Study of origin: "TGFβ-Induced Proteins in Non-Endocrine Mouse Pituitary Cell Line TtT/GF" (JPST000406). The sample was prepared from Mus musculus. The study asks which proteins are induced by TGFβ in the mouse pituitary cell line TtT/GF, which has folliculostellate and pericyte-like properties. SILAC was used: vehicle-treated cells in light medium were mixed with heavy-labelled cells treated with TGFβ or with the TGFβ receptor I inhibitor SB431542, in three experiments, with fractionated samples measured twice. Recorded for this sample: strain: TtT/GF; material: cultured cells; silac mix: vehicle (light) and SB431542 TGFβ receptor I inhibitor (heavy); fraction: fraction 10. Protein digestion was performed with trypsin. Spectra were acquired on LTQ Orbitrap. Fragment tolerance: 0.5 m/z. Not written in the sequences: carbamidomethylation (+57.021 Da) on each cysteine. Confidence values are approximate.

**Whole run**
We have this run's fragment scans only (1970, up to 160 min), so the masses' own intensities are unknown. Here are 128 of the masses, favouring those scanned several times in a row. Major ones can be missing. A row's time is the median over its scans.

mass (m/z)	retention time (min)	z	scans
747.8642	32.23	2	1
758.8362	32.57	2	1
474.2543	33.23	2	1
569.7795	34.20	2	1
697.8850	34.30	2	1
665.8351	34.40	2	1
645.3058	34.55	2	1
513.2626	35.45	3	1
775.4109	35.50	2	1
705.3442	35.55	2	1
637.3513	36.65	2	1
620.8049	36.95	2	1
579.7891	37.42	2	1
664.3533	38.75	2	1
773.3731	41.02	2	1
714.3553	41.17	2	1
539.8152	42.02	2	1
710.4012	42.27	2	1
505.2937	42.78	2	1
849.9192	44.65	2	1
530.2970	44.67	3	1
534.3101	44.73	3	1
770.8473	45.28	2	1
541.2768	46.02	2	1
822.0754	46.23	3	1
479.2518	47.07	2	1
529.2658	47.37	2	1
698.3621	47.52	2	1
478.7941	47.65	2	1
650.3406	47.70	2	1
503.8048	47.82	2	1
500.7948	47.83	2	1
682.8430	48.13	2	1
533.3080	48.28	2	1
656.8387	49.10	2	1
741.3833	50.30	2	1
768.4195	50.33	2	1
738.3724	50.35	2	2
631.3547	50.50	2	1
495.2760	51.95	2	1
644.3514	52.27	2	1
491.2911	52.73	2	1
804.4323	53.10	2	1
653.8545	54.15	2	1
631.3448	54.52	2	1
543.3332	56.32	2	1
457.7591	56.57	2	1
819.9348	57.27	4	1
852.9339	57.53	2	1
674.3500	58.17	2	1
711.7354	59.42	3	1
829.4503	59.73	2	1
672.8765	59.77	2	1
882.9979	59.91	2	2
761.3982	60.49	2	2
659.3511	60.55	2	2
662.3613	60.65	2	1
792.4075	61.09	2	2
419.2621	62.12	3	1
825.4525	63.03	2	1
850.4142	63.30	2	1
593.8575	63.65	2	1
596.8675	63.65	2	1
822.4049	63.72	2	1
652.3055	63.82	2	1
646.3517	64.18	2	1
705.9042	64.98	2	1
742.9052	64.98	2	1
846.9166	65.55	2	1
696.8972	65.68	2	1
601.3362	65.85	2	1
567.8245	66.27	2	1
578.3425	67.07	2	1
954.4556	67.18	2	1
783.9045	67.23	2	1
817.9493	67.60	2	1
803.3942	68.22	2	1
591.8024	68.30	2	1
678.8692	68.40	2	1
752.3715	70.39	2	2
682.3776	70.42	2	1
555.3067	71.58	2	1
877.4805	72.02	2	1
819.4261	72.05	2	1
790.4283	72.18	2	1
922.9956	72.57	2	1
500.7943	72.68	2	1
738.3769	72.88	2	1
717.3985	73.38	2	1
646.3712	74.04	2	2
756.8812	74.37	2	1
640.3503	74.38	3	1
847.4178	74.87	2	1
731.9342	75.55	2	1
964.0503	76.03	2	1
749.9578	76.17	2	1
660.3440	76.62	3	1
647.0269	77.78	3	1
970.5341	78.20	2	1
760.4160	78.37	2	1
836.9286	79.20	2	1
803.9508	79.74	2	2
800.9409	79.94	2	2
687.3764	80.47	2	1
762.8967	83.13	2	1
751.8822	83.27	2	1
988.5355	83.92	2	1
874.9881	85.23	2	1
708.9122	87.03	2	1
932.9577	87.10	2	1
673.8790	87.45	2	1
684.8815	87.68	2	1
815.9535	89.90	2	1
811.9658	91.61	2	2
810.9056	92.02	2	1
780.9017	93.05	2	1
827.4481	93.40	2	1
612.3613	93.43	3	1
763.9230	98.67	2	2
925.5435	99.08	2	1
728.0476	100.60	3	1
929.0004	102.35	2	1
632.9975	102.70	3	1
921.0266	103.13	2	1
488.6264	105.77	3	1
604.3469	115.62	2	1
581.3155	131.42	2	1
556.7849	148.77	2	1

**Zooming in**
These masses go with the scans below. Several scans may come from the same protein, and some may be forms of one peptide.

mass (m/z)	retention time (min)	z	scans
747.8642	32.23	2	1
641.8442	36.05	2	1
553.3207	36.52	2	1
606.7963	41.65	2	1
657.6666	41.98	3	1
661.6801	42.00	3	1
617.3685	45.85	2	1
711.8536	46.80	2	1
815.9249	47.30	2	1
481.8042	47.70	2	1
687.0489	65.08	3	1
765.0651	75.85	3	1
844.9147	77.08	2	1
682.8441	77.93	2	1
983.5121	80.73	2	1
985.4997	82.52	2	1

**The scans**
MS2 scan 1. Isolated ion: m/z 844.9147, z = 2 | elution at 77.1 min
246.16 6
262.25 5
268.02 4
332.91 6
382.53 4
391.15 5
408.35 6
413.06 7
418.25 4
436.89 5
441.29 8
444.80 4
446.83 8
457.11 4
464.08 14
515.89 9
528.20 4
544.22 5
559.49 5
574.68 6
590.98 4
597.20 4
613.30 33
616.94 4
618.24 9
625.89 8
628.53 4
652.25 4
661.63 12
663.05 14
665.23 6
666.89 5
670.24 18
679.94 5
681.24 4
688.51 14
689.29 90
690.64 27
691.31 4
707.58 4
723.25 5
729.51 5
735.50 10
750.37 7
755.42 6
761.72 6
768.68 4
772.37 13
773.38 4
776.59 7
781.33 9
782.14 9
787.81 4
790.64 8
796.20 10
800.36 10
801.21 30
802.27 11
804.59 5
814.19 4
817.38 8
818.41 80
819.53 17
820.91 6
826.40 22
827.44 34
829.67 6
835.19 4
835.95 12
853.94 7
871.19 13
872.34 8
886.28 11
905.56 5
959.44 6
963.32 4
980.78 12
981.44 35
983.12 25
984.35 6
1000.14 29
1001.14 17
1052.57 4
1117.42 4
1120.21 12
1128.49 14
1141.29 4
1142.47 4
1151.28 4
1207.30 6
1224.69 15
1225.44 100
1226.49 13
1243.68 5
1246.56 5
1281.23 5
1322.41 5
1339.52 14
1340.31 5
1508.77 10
First choice: FAMNPFYEPNSPIR[Label:13C(6)] (high)
Assigned peaks:
391.15,y3
464.08,b4
544.22,b5-NH3
613.30,y10^2
670.24,y11^2
689.29,y6
691.31,b6-NH3
800.36,y7-H2O
818.41,y7
819.53,y7 isotope
835.95,parent-H2O^2
871.19,b7
872.34,b7 isotope
963.32,y8-H2O
981.44,y8
1128.49,y9
1225.44,y10
1226.49,y10 isotope
1339.52,y11

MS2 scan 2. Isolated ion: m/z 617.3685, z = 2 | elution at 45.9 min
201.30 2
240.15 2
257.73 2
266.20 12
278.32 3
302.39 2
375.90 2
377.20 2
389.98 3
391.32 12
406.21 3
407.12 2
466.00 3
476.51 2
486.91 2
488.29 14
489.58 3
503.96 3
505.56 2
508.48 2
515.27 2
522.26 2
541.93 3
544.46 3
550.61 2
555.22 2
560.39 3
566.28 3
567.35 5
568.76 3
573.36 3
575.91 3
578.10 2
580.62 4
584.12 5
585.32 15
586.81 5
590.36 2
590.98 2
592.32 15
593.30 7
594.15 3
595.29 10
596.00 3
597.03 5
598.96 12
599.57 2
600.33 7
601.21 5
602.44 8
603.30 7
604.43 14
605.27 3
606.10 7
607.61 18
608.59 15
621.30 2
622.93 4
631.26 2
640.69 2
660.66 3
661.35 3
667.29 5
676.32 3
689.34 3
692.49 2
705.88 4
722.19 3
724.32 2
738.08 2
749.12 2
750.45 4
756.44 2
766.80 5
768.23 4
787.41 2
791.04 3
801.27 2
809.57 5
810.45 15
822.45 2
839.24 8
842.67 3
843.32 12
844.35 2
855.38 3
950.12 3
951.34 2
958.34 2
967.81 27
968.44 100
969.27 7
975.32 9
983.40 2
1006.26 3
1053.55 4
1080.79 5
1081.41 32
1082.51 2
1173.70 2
First choice: R[Label:13C(6)]LDYITAEIK[Label:13C(6)] (high)
Assigned peaks:
266.20,y2
391.32,b3
567.35,y5
667.29,b5
750.45,b6-H2O
768.23,b6
839.24,b7
843.32,y7
844.35,y7 isotope
968.44,b8
969.27,b8 isotope
1081.41,b9
1082.51,b9 isotope

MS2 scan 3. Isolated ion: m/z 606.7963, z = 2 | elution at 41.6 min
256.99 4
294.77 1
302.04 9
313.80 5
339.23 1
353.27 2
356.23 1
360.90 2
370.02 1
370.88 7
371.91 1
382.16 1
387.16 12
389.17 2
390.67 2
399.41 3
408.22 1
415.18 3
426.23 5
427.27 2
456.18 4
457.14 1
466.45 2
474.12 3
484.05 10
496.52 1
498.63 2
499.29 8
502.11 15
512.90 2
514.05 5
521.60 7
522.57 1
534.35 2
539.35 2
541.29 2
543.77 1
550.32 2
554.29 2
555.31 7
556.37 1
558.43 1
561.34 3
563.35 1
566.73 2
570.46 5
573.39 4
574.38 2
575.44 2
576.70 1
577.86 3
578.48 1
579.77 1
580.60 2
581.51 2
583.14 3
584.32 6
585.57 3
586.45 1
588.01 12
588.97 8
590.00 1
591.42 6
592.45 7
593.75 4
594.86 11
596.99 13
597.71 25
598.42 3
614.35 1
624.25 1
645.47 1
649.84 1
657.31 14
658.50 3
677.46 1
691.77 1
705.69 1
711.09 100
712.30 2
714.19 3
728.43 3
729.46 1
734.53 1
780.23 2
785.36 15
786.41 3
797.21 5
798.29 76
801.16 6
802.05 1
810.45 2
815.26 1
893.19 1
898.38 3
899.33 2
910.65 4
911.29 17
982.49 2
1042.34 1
First choice: LGMLSPDGTCR[Label:13C(6)] (high)
Assigned peaks:
302.04,b3
387.16,a4
415.18,b4
456.18,y8^2
474.12,a5
484.05,b5-H2O
499.29,y4
502.11,b5
597.71,parent-H2O^2
711.09,y6
714.19,b7
798.29,y7
911.29,y8

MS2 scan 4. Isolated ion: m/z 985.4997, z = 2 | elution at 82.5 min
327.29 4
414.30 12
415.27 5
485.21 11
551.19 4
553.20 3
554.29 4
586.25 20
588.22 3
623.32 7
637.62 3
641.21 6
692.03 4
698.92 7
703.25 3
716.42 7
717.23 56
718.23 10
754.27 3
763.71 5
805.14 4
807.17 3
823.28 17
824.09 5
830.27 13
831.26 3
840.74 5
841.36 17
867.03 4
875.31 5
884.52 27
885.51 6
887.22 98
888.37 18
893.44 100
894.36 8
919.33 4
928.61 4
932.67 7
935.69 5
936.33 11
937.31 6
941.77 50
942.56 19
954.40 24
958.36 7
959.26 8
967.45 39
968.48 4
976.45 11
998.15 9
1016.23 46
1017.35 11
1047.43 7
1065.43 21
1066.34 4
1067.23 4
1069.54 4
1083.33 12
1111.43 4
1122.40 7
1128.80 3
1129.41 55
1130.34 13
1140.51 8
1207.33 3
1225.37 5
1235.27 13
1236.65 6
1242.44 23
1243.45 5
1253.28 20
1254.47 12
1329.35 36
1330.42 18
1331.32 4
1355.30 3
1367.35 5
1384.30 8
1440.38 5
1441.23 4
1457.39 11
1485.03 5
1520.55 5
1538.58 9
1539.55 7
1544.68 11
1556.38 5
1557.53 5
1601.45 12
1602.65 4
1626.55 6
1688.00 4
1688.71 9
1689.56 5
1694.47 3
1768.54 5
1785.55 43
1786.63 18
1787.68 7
First choice: SPPSGSQSLLEGIMTASSSK[Label:13C(6)] (high)
Assigned peaks:
414.30,y4
485.21,y5
586.25,y6
641.21,b7
717.23,y7
718.23,y7 isotope
823.28,b9-H2O
830.27,y8
831.26,y8 isotope
841.36,b9
884.52,y18-H2O^2
887.22,y9
888.37,y9 isotope
893.44,y18^2
936.33,b10-H2O
941.77,y19^2
954.40,b10
976.45,parent-H2O^2
1016.23,y10
1017.35,y10 isotope
1065.43,b11-H2O
1083.33,b11
1111.43,y11-H2O
1122.40,b12-H2O
1129.41,y11
1130.34,y11 isotope
1140.51,b12
1235.27,b13-H2O
1242.44,y12
1243.45,y12 isotope
1253.28,b13
1254.47,b13 isotope
1329.35,y13
1330.42,y13 isotope
1367.35,b14-NH3
1384.30,b14
1457.39,y14
1538.58,b16-H2O
1544.68,y15
1601.45,y16
1602.65,y16 isotope
1626.55,b17-NH3
1688.71,y17
1689.56,y17 isotope
1785.55,y18
1786.63,y18 isotope

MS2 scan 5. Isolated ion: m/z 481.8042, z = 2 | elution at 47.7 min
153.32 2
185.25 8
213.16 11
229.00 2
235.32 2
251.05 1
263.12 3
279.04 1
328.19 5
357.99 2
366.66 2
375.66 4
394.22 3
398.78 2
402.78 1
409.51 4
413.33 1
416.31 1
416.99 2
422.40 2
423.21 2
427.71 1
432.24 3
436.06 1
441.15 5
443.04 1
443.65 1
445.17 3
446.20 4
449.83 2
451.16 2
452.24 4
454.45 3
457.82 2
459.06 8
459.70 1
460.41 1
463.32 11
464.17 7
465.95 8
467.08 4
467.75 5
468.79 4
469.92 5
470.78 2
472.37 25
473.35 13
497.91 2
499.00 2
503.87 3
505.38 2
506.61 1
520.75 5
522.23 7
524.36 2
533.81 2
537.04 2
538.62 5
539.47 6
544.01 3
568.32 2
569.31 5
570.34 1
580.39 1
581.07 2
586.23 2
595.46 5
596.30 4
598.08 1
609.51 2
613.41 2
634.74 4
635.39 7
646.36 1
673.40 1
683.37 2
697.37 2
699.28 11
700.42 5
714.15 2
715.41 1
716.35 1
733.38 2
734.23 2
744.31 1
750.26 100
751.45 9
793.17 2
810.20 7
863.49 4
First choice: VLDLQQIK[Label:13C(6)] (high)
Assigned peaks:
185.25,a2
213.16,b2
328.19,b3
394.22,y3
441.15,b4
522.23,y4
569.31,b5
570.34,b5 isotope
635.39,y5
697.37,b6
733.38,y6-NH3
750.26,y6
751.45,y6 isotope
863.49,y7

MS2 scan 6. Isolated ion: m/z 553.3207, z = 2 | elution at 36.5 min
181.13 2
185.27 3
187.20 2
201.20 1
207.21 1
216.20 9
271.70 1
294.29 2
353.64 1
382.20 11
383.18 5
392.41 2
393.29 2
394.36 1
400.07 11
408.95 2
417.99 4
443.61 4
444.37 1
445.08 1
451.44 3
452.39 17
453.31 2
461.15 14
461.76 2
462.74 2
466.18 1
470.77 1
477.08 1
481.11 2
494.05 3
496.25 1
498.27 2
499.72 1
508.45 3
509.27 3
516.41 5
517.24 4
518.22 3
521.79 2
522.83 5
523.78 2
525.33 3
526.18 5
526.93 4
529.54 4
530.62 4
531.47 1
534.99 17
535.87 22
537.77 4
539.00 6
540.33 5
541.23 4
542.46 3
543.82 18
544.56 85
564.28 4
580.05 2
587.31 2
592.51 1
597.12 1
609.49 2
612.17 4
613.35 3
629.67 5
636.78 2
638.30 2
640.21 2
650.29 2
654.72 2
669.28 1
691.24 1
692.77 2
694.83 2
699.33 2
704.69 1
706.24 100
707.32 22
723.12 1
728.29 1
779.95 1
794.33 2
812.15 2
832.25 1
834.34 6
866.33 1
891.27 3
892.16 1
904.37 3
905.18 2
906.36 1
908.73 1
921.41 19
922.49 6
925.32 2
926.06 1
First choice: ALSQPDTVLR[Label:13C(6)] (high)
Assigned peaks:
181.13,y1
382.20,b4-H2O
400.07,b4
452.39,y8-H2O^2
461.15,y8^2
544.56,parent-H2O^2
612.17,b6
706.24,y6
707.32,y6 isotope
834.34,y7
904.37,y8-NH3
905.18,y8-NH3 isotope
921.41,y8
922.49,y8 isotope

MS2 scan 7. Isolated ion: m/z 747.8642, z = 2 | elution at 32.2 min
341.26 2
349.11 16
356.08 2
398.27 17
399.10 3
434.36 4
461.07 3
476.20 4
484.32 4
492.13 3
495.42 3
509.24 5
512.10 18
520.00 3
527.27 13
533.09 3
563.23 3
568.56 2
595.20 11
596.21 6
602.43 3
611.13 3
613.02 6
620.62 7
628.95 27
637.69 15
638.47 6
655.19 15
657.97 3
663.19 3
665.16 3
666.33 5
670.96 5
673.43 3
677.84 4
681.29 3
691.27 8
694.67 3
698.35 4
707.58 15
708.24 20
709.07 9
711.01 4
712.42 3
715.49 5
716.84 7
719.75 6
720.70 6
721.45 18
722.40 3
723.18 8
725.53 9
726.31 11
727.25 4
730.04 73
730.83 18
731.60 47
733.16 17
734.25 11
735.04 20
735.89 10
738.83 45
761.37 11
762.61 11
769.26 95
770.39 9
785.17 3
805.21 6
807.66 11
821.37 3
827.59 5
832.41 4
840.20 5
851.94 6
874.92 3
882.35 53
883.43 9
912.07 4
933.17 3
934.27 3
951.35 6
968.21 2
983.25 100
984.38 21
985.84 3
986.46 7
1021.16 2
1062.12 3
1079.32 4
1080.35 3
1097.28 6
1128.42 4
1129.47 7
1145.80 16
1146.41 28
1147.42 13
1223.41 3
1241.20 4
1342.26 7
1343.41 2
First choice: YGQYTINQEGSTK[Label:13C(6)] (high)
Assigned peaks:
341.26,y3
349.11,b3
398.27,y4
399.10,y4 isotope
509.24,y5-H2O
512.10,b4
527.27,y5
595.20,b5-H2O
613.02,b5
628.95,y11-H2O^2
637.69,y11^2
655.19,y6
708.24,b6-H2O
709.07,b6-H2O isotope
726.31,b6
727.25,b6 isotope
738.83,parent-H2O^2
769.26,y7
770.39,y7 isotope
840.20,b7
882.35,y8
883.43,y8 isotope
951.35,b8-NH3
968.21,b8
983.25,y9
984.38,y9 isotope
1079.32,b9-H2O
1097.28,b9
1128.42,y10-H2O
1129.47,y10-NH3
1146.41,y10
1147.42,y10 isotope
1223.41,b11-H2O

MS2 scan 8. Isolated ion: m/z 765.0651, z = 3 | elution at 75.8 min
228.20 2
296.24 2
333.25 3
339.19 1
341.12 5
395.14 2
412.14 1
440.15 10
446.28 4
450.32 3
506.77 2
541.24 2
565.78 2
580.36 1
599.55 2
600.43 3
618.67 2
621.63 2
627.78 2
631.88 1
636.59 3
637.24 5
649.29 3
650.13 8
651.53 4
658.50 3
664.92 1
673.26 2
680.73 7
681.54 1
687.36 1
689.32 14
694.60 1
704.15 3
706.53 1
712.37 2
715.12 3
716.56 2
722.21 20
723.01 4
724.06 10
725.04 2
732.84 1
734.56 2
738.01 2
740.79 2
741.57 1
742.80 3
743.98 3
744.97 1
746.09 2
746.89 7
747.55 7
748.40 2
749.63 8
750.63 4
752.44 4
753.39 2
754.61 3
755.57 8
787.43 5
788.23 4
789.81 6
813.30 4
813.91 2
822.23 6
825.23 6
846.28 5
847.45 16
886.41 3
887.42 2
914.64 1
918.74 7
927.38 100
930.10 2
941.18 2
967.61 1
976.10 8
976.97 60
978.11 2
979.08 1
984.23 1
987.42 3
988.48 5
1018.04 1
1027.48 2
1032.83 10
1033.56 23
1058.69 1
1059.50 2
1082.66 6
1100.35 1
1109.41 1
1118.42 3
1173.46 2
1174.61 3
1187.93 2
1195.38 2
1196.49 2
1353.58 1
First choice: GAVLVCDMSSNFLSR[Label:13C(6)]PVDVSK[Label:13C(6)] (high)
Assigned peaks:
341.12,b4
440.15,b5
450.32,y8^2
637.24,y11^2
650.13,y6
680.73,y12^2
722.21,y19^3
724.06,y13^2
789.81,y14^2
822.23,b15^2
846.28,b8
847.45,y15^2
927.38,y16^2
976.97,y17^2
1027.48,b19^2
1033.56,y18^2
1118.42,y20^2

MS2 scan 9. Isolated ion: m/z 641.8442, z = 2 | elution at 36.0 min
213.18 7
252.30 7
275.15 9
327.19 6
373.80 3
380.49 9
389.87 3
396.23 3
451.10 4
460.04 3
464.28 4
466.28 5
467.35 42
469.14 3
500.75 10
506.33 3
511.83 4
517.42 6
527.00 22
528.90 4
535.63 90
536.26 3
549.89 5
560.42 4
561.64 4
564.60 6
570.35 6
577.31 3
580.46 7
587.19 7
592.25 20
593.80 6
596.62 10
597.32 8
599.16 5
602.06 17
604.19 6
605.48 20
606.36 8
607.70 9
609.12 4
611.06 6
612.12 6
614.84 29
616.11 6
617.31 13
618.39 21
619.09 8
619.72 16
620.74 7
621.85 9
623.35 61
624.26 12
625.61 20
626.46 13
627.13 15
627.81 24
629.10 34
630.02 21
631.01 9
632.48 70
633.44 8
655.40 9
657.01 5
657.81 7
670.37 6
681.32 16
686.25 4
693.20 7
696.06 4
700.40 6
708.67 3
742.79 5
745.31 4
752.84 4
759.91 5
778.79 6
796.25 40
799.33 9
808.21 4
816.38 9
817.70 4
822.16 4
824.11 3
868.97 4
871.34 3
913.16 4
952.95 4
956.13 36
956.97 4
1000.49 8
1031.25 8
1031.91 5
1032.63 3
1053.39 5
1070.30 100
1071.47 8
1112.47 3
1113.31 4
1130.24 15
First choice: VLNCDTISQVK[Label:13C(6)] (high)
Assigned peaks:
467.35,y4
469.14,b4-H2O
535.63,y9^2
592.25,y10^2
602.06,b5
632.48,parent-H2O^2
681.32,y6
796.25,y7
799.33,b7-NH3
816.38,b7
956.13,y8
956.97,y8 isotope
1031.25,b9
1053.39,y9-NH3
1070.30,y9
1071.47,y9 isotope
1113.31,b10-NH3
1130.24,b10

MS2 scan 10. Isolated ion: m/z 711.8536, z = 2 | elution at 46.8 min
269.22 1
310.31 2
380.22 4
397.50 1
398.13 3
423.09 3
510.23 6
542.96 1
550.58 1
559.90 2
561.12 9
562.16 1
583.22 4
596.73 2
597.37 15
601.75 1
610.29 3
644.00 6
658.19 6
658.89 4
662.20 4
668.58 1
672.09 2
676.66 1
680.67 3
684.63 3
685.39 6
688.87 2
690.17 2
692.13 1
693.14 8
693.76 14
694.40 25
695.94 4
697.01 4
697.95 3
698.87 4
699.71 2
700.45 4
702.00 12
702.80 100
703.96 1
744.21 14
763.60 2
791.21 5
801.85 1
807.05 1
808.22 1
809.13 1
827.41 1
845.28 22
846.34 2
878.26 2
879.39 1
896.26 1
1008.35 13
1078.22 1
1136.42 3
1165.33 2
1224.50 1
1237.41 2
First choice: QGTQYTFSSIER[Label:13C(6)] (high)
Assigned peaks:
398.13,b4-NH3
423.09,y3
510.23,y4
561.12,b5-NH3
562.16,b5-NH3 isotope
597.37,y5
610.29,y10-H2O^2
662.20,b6-NH3
702.80,parent-H2O^2
744.21,y6
845.28,y7
846.34,y7 isotope
1008.35,y8
1136.42,y9

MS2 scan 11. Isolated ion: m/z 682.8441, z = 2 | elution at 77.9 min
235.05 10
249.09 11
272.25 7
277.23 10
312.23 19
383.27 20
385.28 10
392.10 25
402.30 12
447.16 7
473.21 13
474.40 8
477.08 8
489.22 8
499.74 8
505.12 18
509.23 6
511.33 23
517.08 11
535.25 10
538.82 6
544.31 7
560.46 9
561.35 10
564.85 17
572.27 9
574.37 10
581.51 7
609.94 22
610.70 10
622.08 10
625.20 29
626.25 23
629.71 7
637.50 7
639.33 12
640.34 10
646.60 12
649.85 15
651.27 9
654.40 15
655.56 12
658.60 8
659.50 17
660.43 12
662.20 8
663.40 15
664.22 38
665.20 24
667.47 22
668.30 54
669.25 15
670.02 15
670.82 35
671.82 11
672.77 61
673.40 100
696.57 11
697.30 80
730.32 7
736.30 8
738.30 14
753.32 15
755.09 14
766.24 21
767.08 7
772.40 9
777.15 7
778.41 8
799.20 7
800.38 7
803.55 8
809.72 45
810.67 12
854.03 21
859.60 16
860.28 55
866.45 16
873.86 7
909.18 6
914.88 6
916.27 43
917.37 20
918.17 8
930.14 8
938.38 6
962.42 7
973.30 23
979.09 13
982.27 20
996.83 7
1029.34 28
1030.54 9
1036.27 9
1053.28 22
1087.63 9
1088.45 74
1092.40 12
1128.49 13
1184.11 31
First choice: LYDLYWQAMR[Label:13C(6)] (high)
Assigned peaks:
249.09,a2
277.23,b2
312.23,y2
383.27,y3
392.10,b3
477.08,a4
505.12,b4
511.33,y4
668.30,b5
669.25,b5 isotope
673.40,parent-H2O^2
697.30,y5
860.28,y6
973.30,y7
982.27,b7
1036.27,b8-NH3
1053.28,b8
1088.45,y8

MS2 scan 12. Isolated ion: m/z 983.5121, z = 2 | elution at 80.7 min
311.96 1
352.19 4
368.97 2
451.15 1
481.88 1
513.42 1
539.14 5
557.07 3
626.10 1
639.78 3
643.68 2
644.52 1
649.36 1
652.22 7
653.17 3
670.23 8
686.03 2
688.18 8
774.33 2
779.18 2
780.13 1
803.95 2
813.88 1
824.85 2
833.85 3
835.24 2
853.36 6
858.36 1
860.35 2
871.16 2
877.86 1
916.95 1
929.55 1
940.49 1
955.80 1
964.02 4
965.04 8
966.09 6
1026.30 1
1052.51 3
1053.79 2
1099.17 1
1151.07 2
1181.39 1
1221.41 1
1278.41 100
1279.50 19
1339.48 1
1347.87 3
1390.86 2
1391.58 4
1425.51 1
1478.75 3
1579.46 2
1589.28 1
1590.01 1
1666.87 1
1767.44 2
First choice: WLSTSIPEAQWQSSLAR[Label:13C(6)] (high)
Assigned peaks:
539.14,y5
557.07,b5-H2O
639.78,y11^2
670.23,b6-H2O
688.18,b6
824.85,y15-H2O^2
833.85,y15^2
835.24,y7-H2O
853.36,y7
1052.51,y9
1278.41,y11
1279.50,y11 isotope
1391.58,y12
1478.75,y13
1579.46,y14

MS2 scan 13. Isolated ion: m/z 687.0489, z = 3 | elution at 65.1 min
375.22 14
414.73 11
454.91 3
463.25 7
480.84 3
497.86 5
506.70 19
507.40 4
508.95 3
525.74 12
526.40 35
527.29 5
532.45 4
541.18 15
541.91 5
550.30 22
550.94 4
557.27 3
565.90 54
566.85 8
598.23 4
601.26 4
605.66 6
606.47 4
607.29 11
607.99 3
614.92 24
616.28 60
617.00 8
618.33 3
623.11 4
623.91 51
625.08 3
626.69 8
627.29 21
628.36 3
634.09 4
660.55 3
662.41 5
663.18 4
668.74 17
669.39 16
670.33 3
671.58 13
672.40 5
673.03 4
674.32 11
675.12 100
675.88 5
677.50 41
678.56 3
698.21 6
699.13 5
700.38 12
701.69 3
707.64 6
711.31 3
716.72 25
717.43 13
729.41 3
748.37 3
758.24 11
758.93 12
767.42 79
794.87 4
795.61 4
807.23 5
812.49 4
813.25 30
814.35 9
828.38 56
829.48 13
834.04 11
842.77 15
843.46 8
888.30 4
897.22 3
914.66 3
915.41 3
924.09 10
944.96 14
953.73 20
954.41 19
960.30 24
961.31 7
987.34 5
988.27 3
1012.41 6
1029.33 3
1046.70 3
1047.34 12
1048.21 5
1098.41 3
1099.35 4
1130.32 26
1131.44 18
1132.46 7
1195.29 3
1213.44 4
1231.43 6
First choice: VIR[Label:13C(6)]PLDQPSSFDATPYIK[Label:13C(6)] (high)
Assigned peaks:
375.22,b3
414.73,b7^2
506.70,b9^2
526.40,y4
527.29,y4 isotope
541.18,b10-H2O^2
550.30,b10^2
607.29,y11-H2O^2
614.92,b11-H2O^2
616.28,y11^2
623.91,b11^2
627.29,y5
628.36,y5 isotope
698.21,y6
700.38,b6
716.72,b13^2
767.42,b14^2
813.25,y7
814.35,y7 isotope
828.38,b7
829.48,b7 isotope
834.04,y15-H2O^2
842.77,y15^2
924.09,y16^2
944.96,b17-H2O^2
953.73,b17^2
960.30,y8
961.31,y8 isotope
1012.41,b9
1047.34,y9
1048.21,y9 isotope
1231.43,y11

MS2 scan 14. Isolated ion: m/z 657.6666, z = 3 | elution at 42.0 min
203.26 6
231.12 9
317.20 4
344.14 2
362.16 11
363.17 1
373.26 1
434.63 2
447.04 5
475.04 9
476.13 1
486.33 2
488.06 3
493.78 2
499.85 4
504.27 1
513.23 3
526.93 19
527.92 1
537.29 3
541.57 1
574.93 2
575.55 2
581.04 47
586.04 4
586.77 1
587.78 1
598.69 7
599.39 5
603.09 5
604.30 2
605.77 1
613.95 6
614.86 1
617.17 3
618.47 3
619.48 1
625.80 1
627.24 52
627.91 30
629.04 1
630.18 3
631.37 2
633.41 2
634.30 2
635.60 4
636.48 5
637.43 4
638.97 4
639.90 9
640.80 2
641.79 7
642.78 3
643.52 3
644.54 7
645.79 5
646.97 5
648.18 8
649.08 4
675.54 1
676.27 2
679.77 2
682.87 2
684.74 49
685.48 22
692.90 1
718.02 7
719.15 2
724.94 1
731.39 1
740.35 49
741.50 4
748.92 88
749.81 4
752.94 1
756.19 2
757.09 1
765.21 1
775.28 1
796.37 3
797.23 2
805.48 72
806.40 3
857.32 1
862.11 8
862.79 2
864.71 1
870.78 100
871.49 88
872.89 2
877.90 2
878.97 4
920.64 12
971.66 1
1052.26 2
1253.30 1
First choice: MVMIQDGPQNTGADKPLR (high)
Assigned peaks:
231.12,b2
362.16,b3
363.17,b3 isotope
475.04,b4
476.13,b4 isotope
486.33,y9^2
513.23,y4
581.04,y16^3
586.04,b5-NH3
598.69,y11^2
603.09,b5
627.24,y12^2
684.74,y13^2
718.02,b6
719.15,b6 isotope
748.92,y14^2
805.48,y15^2
870.78,y16^2
920.64,y17^2

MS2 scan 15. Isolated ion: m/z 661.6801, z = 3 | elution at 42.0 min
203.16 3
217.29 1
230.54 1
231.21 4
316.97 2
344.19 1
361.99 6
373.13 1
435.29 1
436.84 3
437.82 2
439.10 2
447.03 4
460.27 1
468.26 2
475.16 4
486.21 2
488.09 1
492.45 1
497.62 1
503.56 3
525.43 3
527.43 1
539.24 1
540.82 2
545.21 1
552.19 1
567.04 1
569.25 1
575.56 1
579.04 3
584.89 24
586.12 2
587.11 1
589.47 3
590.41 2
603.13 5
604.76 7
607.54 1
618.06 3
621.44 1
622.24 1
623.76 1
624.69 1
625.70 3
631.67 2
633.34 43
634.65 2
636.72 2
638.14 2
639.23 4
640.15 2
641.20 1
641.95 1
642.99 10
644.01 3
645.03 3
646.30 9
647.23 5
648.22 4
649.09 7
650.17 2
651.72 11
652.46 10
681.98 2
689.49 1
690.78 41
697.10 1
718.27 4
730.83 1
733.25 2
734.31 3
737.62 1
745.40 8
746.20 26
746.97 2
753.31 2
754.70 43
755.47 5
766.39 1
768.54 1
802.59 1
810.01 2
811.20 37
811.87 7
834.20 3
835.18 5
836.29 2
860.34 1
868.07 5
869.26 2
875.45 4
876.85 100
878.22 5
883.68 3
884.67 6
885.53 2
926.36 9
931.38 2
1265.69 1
Against scan 14, this peptide measures about 12.04 Da heavier. Recurring here: scan 14's b2, b4 and b6. Shifted by that mass, divided by the ion's charge: that scan's y4 to 525.43, y11^2 to 604.76, y12^2 to 633.34, y13^2 to 690.78, y14^2 to 754.70.
First choice: MVMIQDGPQNTGADK[Label:13C(6)]PLR[Label:13C(6)] (high)
Assigned peaks:
203.16,a2
231.21,b2
475.16,b4
525.43,y4
584.89,y16^3
604.76,y11^2
633.34,y12^2
690.78,y13^2
718.27,b6
746.20,y14-H2O^2 or y14-NH3^2
754.70,y14^2
811.20,y15^2
876.85,y16^2
926.36,y17^2

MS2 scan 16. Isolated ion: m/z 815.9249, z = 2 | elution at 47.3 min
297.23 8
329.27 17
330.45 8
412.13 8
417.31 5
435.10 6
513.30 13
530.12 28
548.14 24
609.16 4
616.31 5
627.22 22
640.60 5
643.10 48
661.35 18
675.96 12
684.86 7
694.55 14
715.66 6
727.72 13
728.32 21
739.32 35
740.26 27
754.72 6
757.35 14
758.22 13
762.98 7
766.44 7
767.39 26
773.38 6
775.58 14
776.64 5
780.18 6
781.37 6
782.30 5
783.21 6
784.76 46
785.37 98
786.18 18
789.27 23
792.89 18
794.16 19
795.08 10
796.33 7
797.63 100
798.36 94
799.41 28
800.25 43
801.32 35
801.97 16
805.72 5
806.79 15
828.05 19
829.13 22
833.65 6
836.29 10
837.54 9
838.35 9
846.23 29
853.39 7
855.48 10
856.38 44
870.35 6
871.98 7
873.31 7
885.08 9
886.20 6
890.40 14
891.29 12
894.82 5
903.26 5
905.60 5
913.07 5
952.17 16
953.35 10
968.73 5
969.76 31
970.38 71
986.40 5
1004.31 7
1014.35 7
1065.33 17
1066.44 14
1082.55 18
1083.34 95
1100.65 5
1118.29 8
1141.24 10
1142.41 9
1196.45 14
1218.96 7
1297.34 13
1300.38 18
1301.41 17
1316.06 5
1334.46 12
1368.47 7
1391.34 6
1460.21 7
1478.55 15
First choice: VYATILNAGTNTDGSK[Label:13C(6)] (high)
Assigned peaks:
297.23,y3
412.13,y4
417.31,b4-H2O
435.10,b4
513.30,y5
530.12,b5-H2O
548.14,b5
609.16,y6-H2O
627.22,y6
661.35,b6
684.86,y14^2
728.32,y7
757.35,b7-H2O
766.44,y15^2
775.58,b7
776.64,b7 isotope
785.37,y8
786.18,y8 isotope
806.79,parent-H2O^2
846.23,b8
856.38,y9
903.26,b9
970.38,y10
986.40,b10-H2O
1004.31,b10
1083.34,y11
1100.65,b11-H2O
1196.45,y12
1334.46,b13
1478.55,b15

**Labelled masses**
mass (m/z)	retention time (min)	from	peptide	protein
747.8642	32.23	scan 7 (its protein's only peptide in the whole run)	YGQYTINQEGSTK[Label:13C(6)]	Arhgap18 (rests on one peptide)
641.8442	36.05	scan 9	VLNCDTISQVK[Label:13C(6)]	Plxnb2
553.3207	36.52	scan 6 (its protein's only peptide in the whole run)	ALSQPDTVLR[Label:13C(6)]	Rnh1 (rests on one peptide)
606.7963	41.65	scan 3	LGMLSPDGTCR[Label:13C(6)]	Fasn
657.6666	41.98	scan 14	MVMIQDGPQNTGADKPLR	Fubp1
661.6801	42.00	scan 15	MVMIQDGPQNTGADK[Label:13C(6)]PLR[Label:13C(6)]	Fubp1
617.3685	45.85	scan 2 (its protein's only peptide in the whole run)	R[Label:13C(6)]LDYITAEIK[Label:13C(6)]	Pfdn6 (rests on one peptide)
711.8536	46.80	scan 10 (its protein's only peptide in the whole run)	QGTQYTFSSIER[Label:13C(6)]	Ssrp1 (rests on one peptide)
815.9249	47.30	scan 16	VYATILNAGTNTDGSK[Label:13C(6)]	Fasn
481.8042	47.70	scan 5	VLDLQQIK[Label:13C(6)]	Psmd13
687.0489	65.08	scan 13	VIR[Label:13C(6)]PLDQPSSFDATPYIK[Label:13C(6)]	Cand1
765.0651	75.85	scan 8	GAVLVCDMSSNFLSR[Label:13C(6)]PVDVSK[Label:13C(6)]	Psat1
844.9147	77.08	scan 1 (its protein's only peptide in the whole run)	FAMNPFYEPNSPIR[Label:13C(6)]	Trappc2 (rests on one peptide)
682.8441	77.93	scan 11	LYDLYWQAMR[Label:13C(6)]	Mybbp1a
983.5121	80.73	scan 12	WLSTSIPEAQWQSSLAR[Label:13C(6)]	Fasn
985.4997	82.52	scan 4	SPPSGSQSLLEGIMTASSSK[Label:13C(6)]	Tnks1bp1

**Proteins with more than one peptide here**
- Scans 3, 12 and 16: 3 peptides of Fatty acid synthase (Fasn, P19096). These scans cover residues 203-213, 242-257 and 712-728 of its 2504 residues.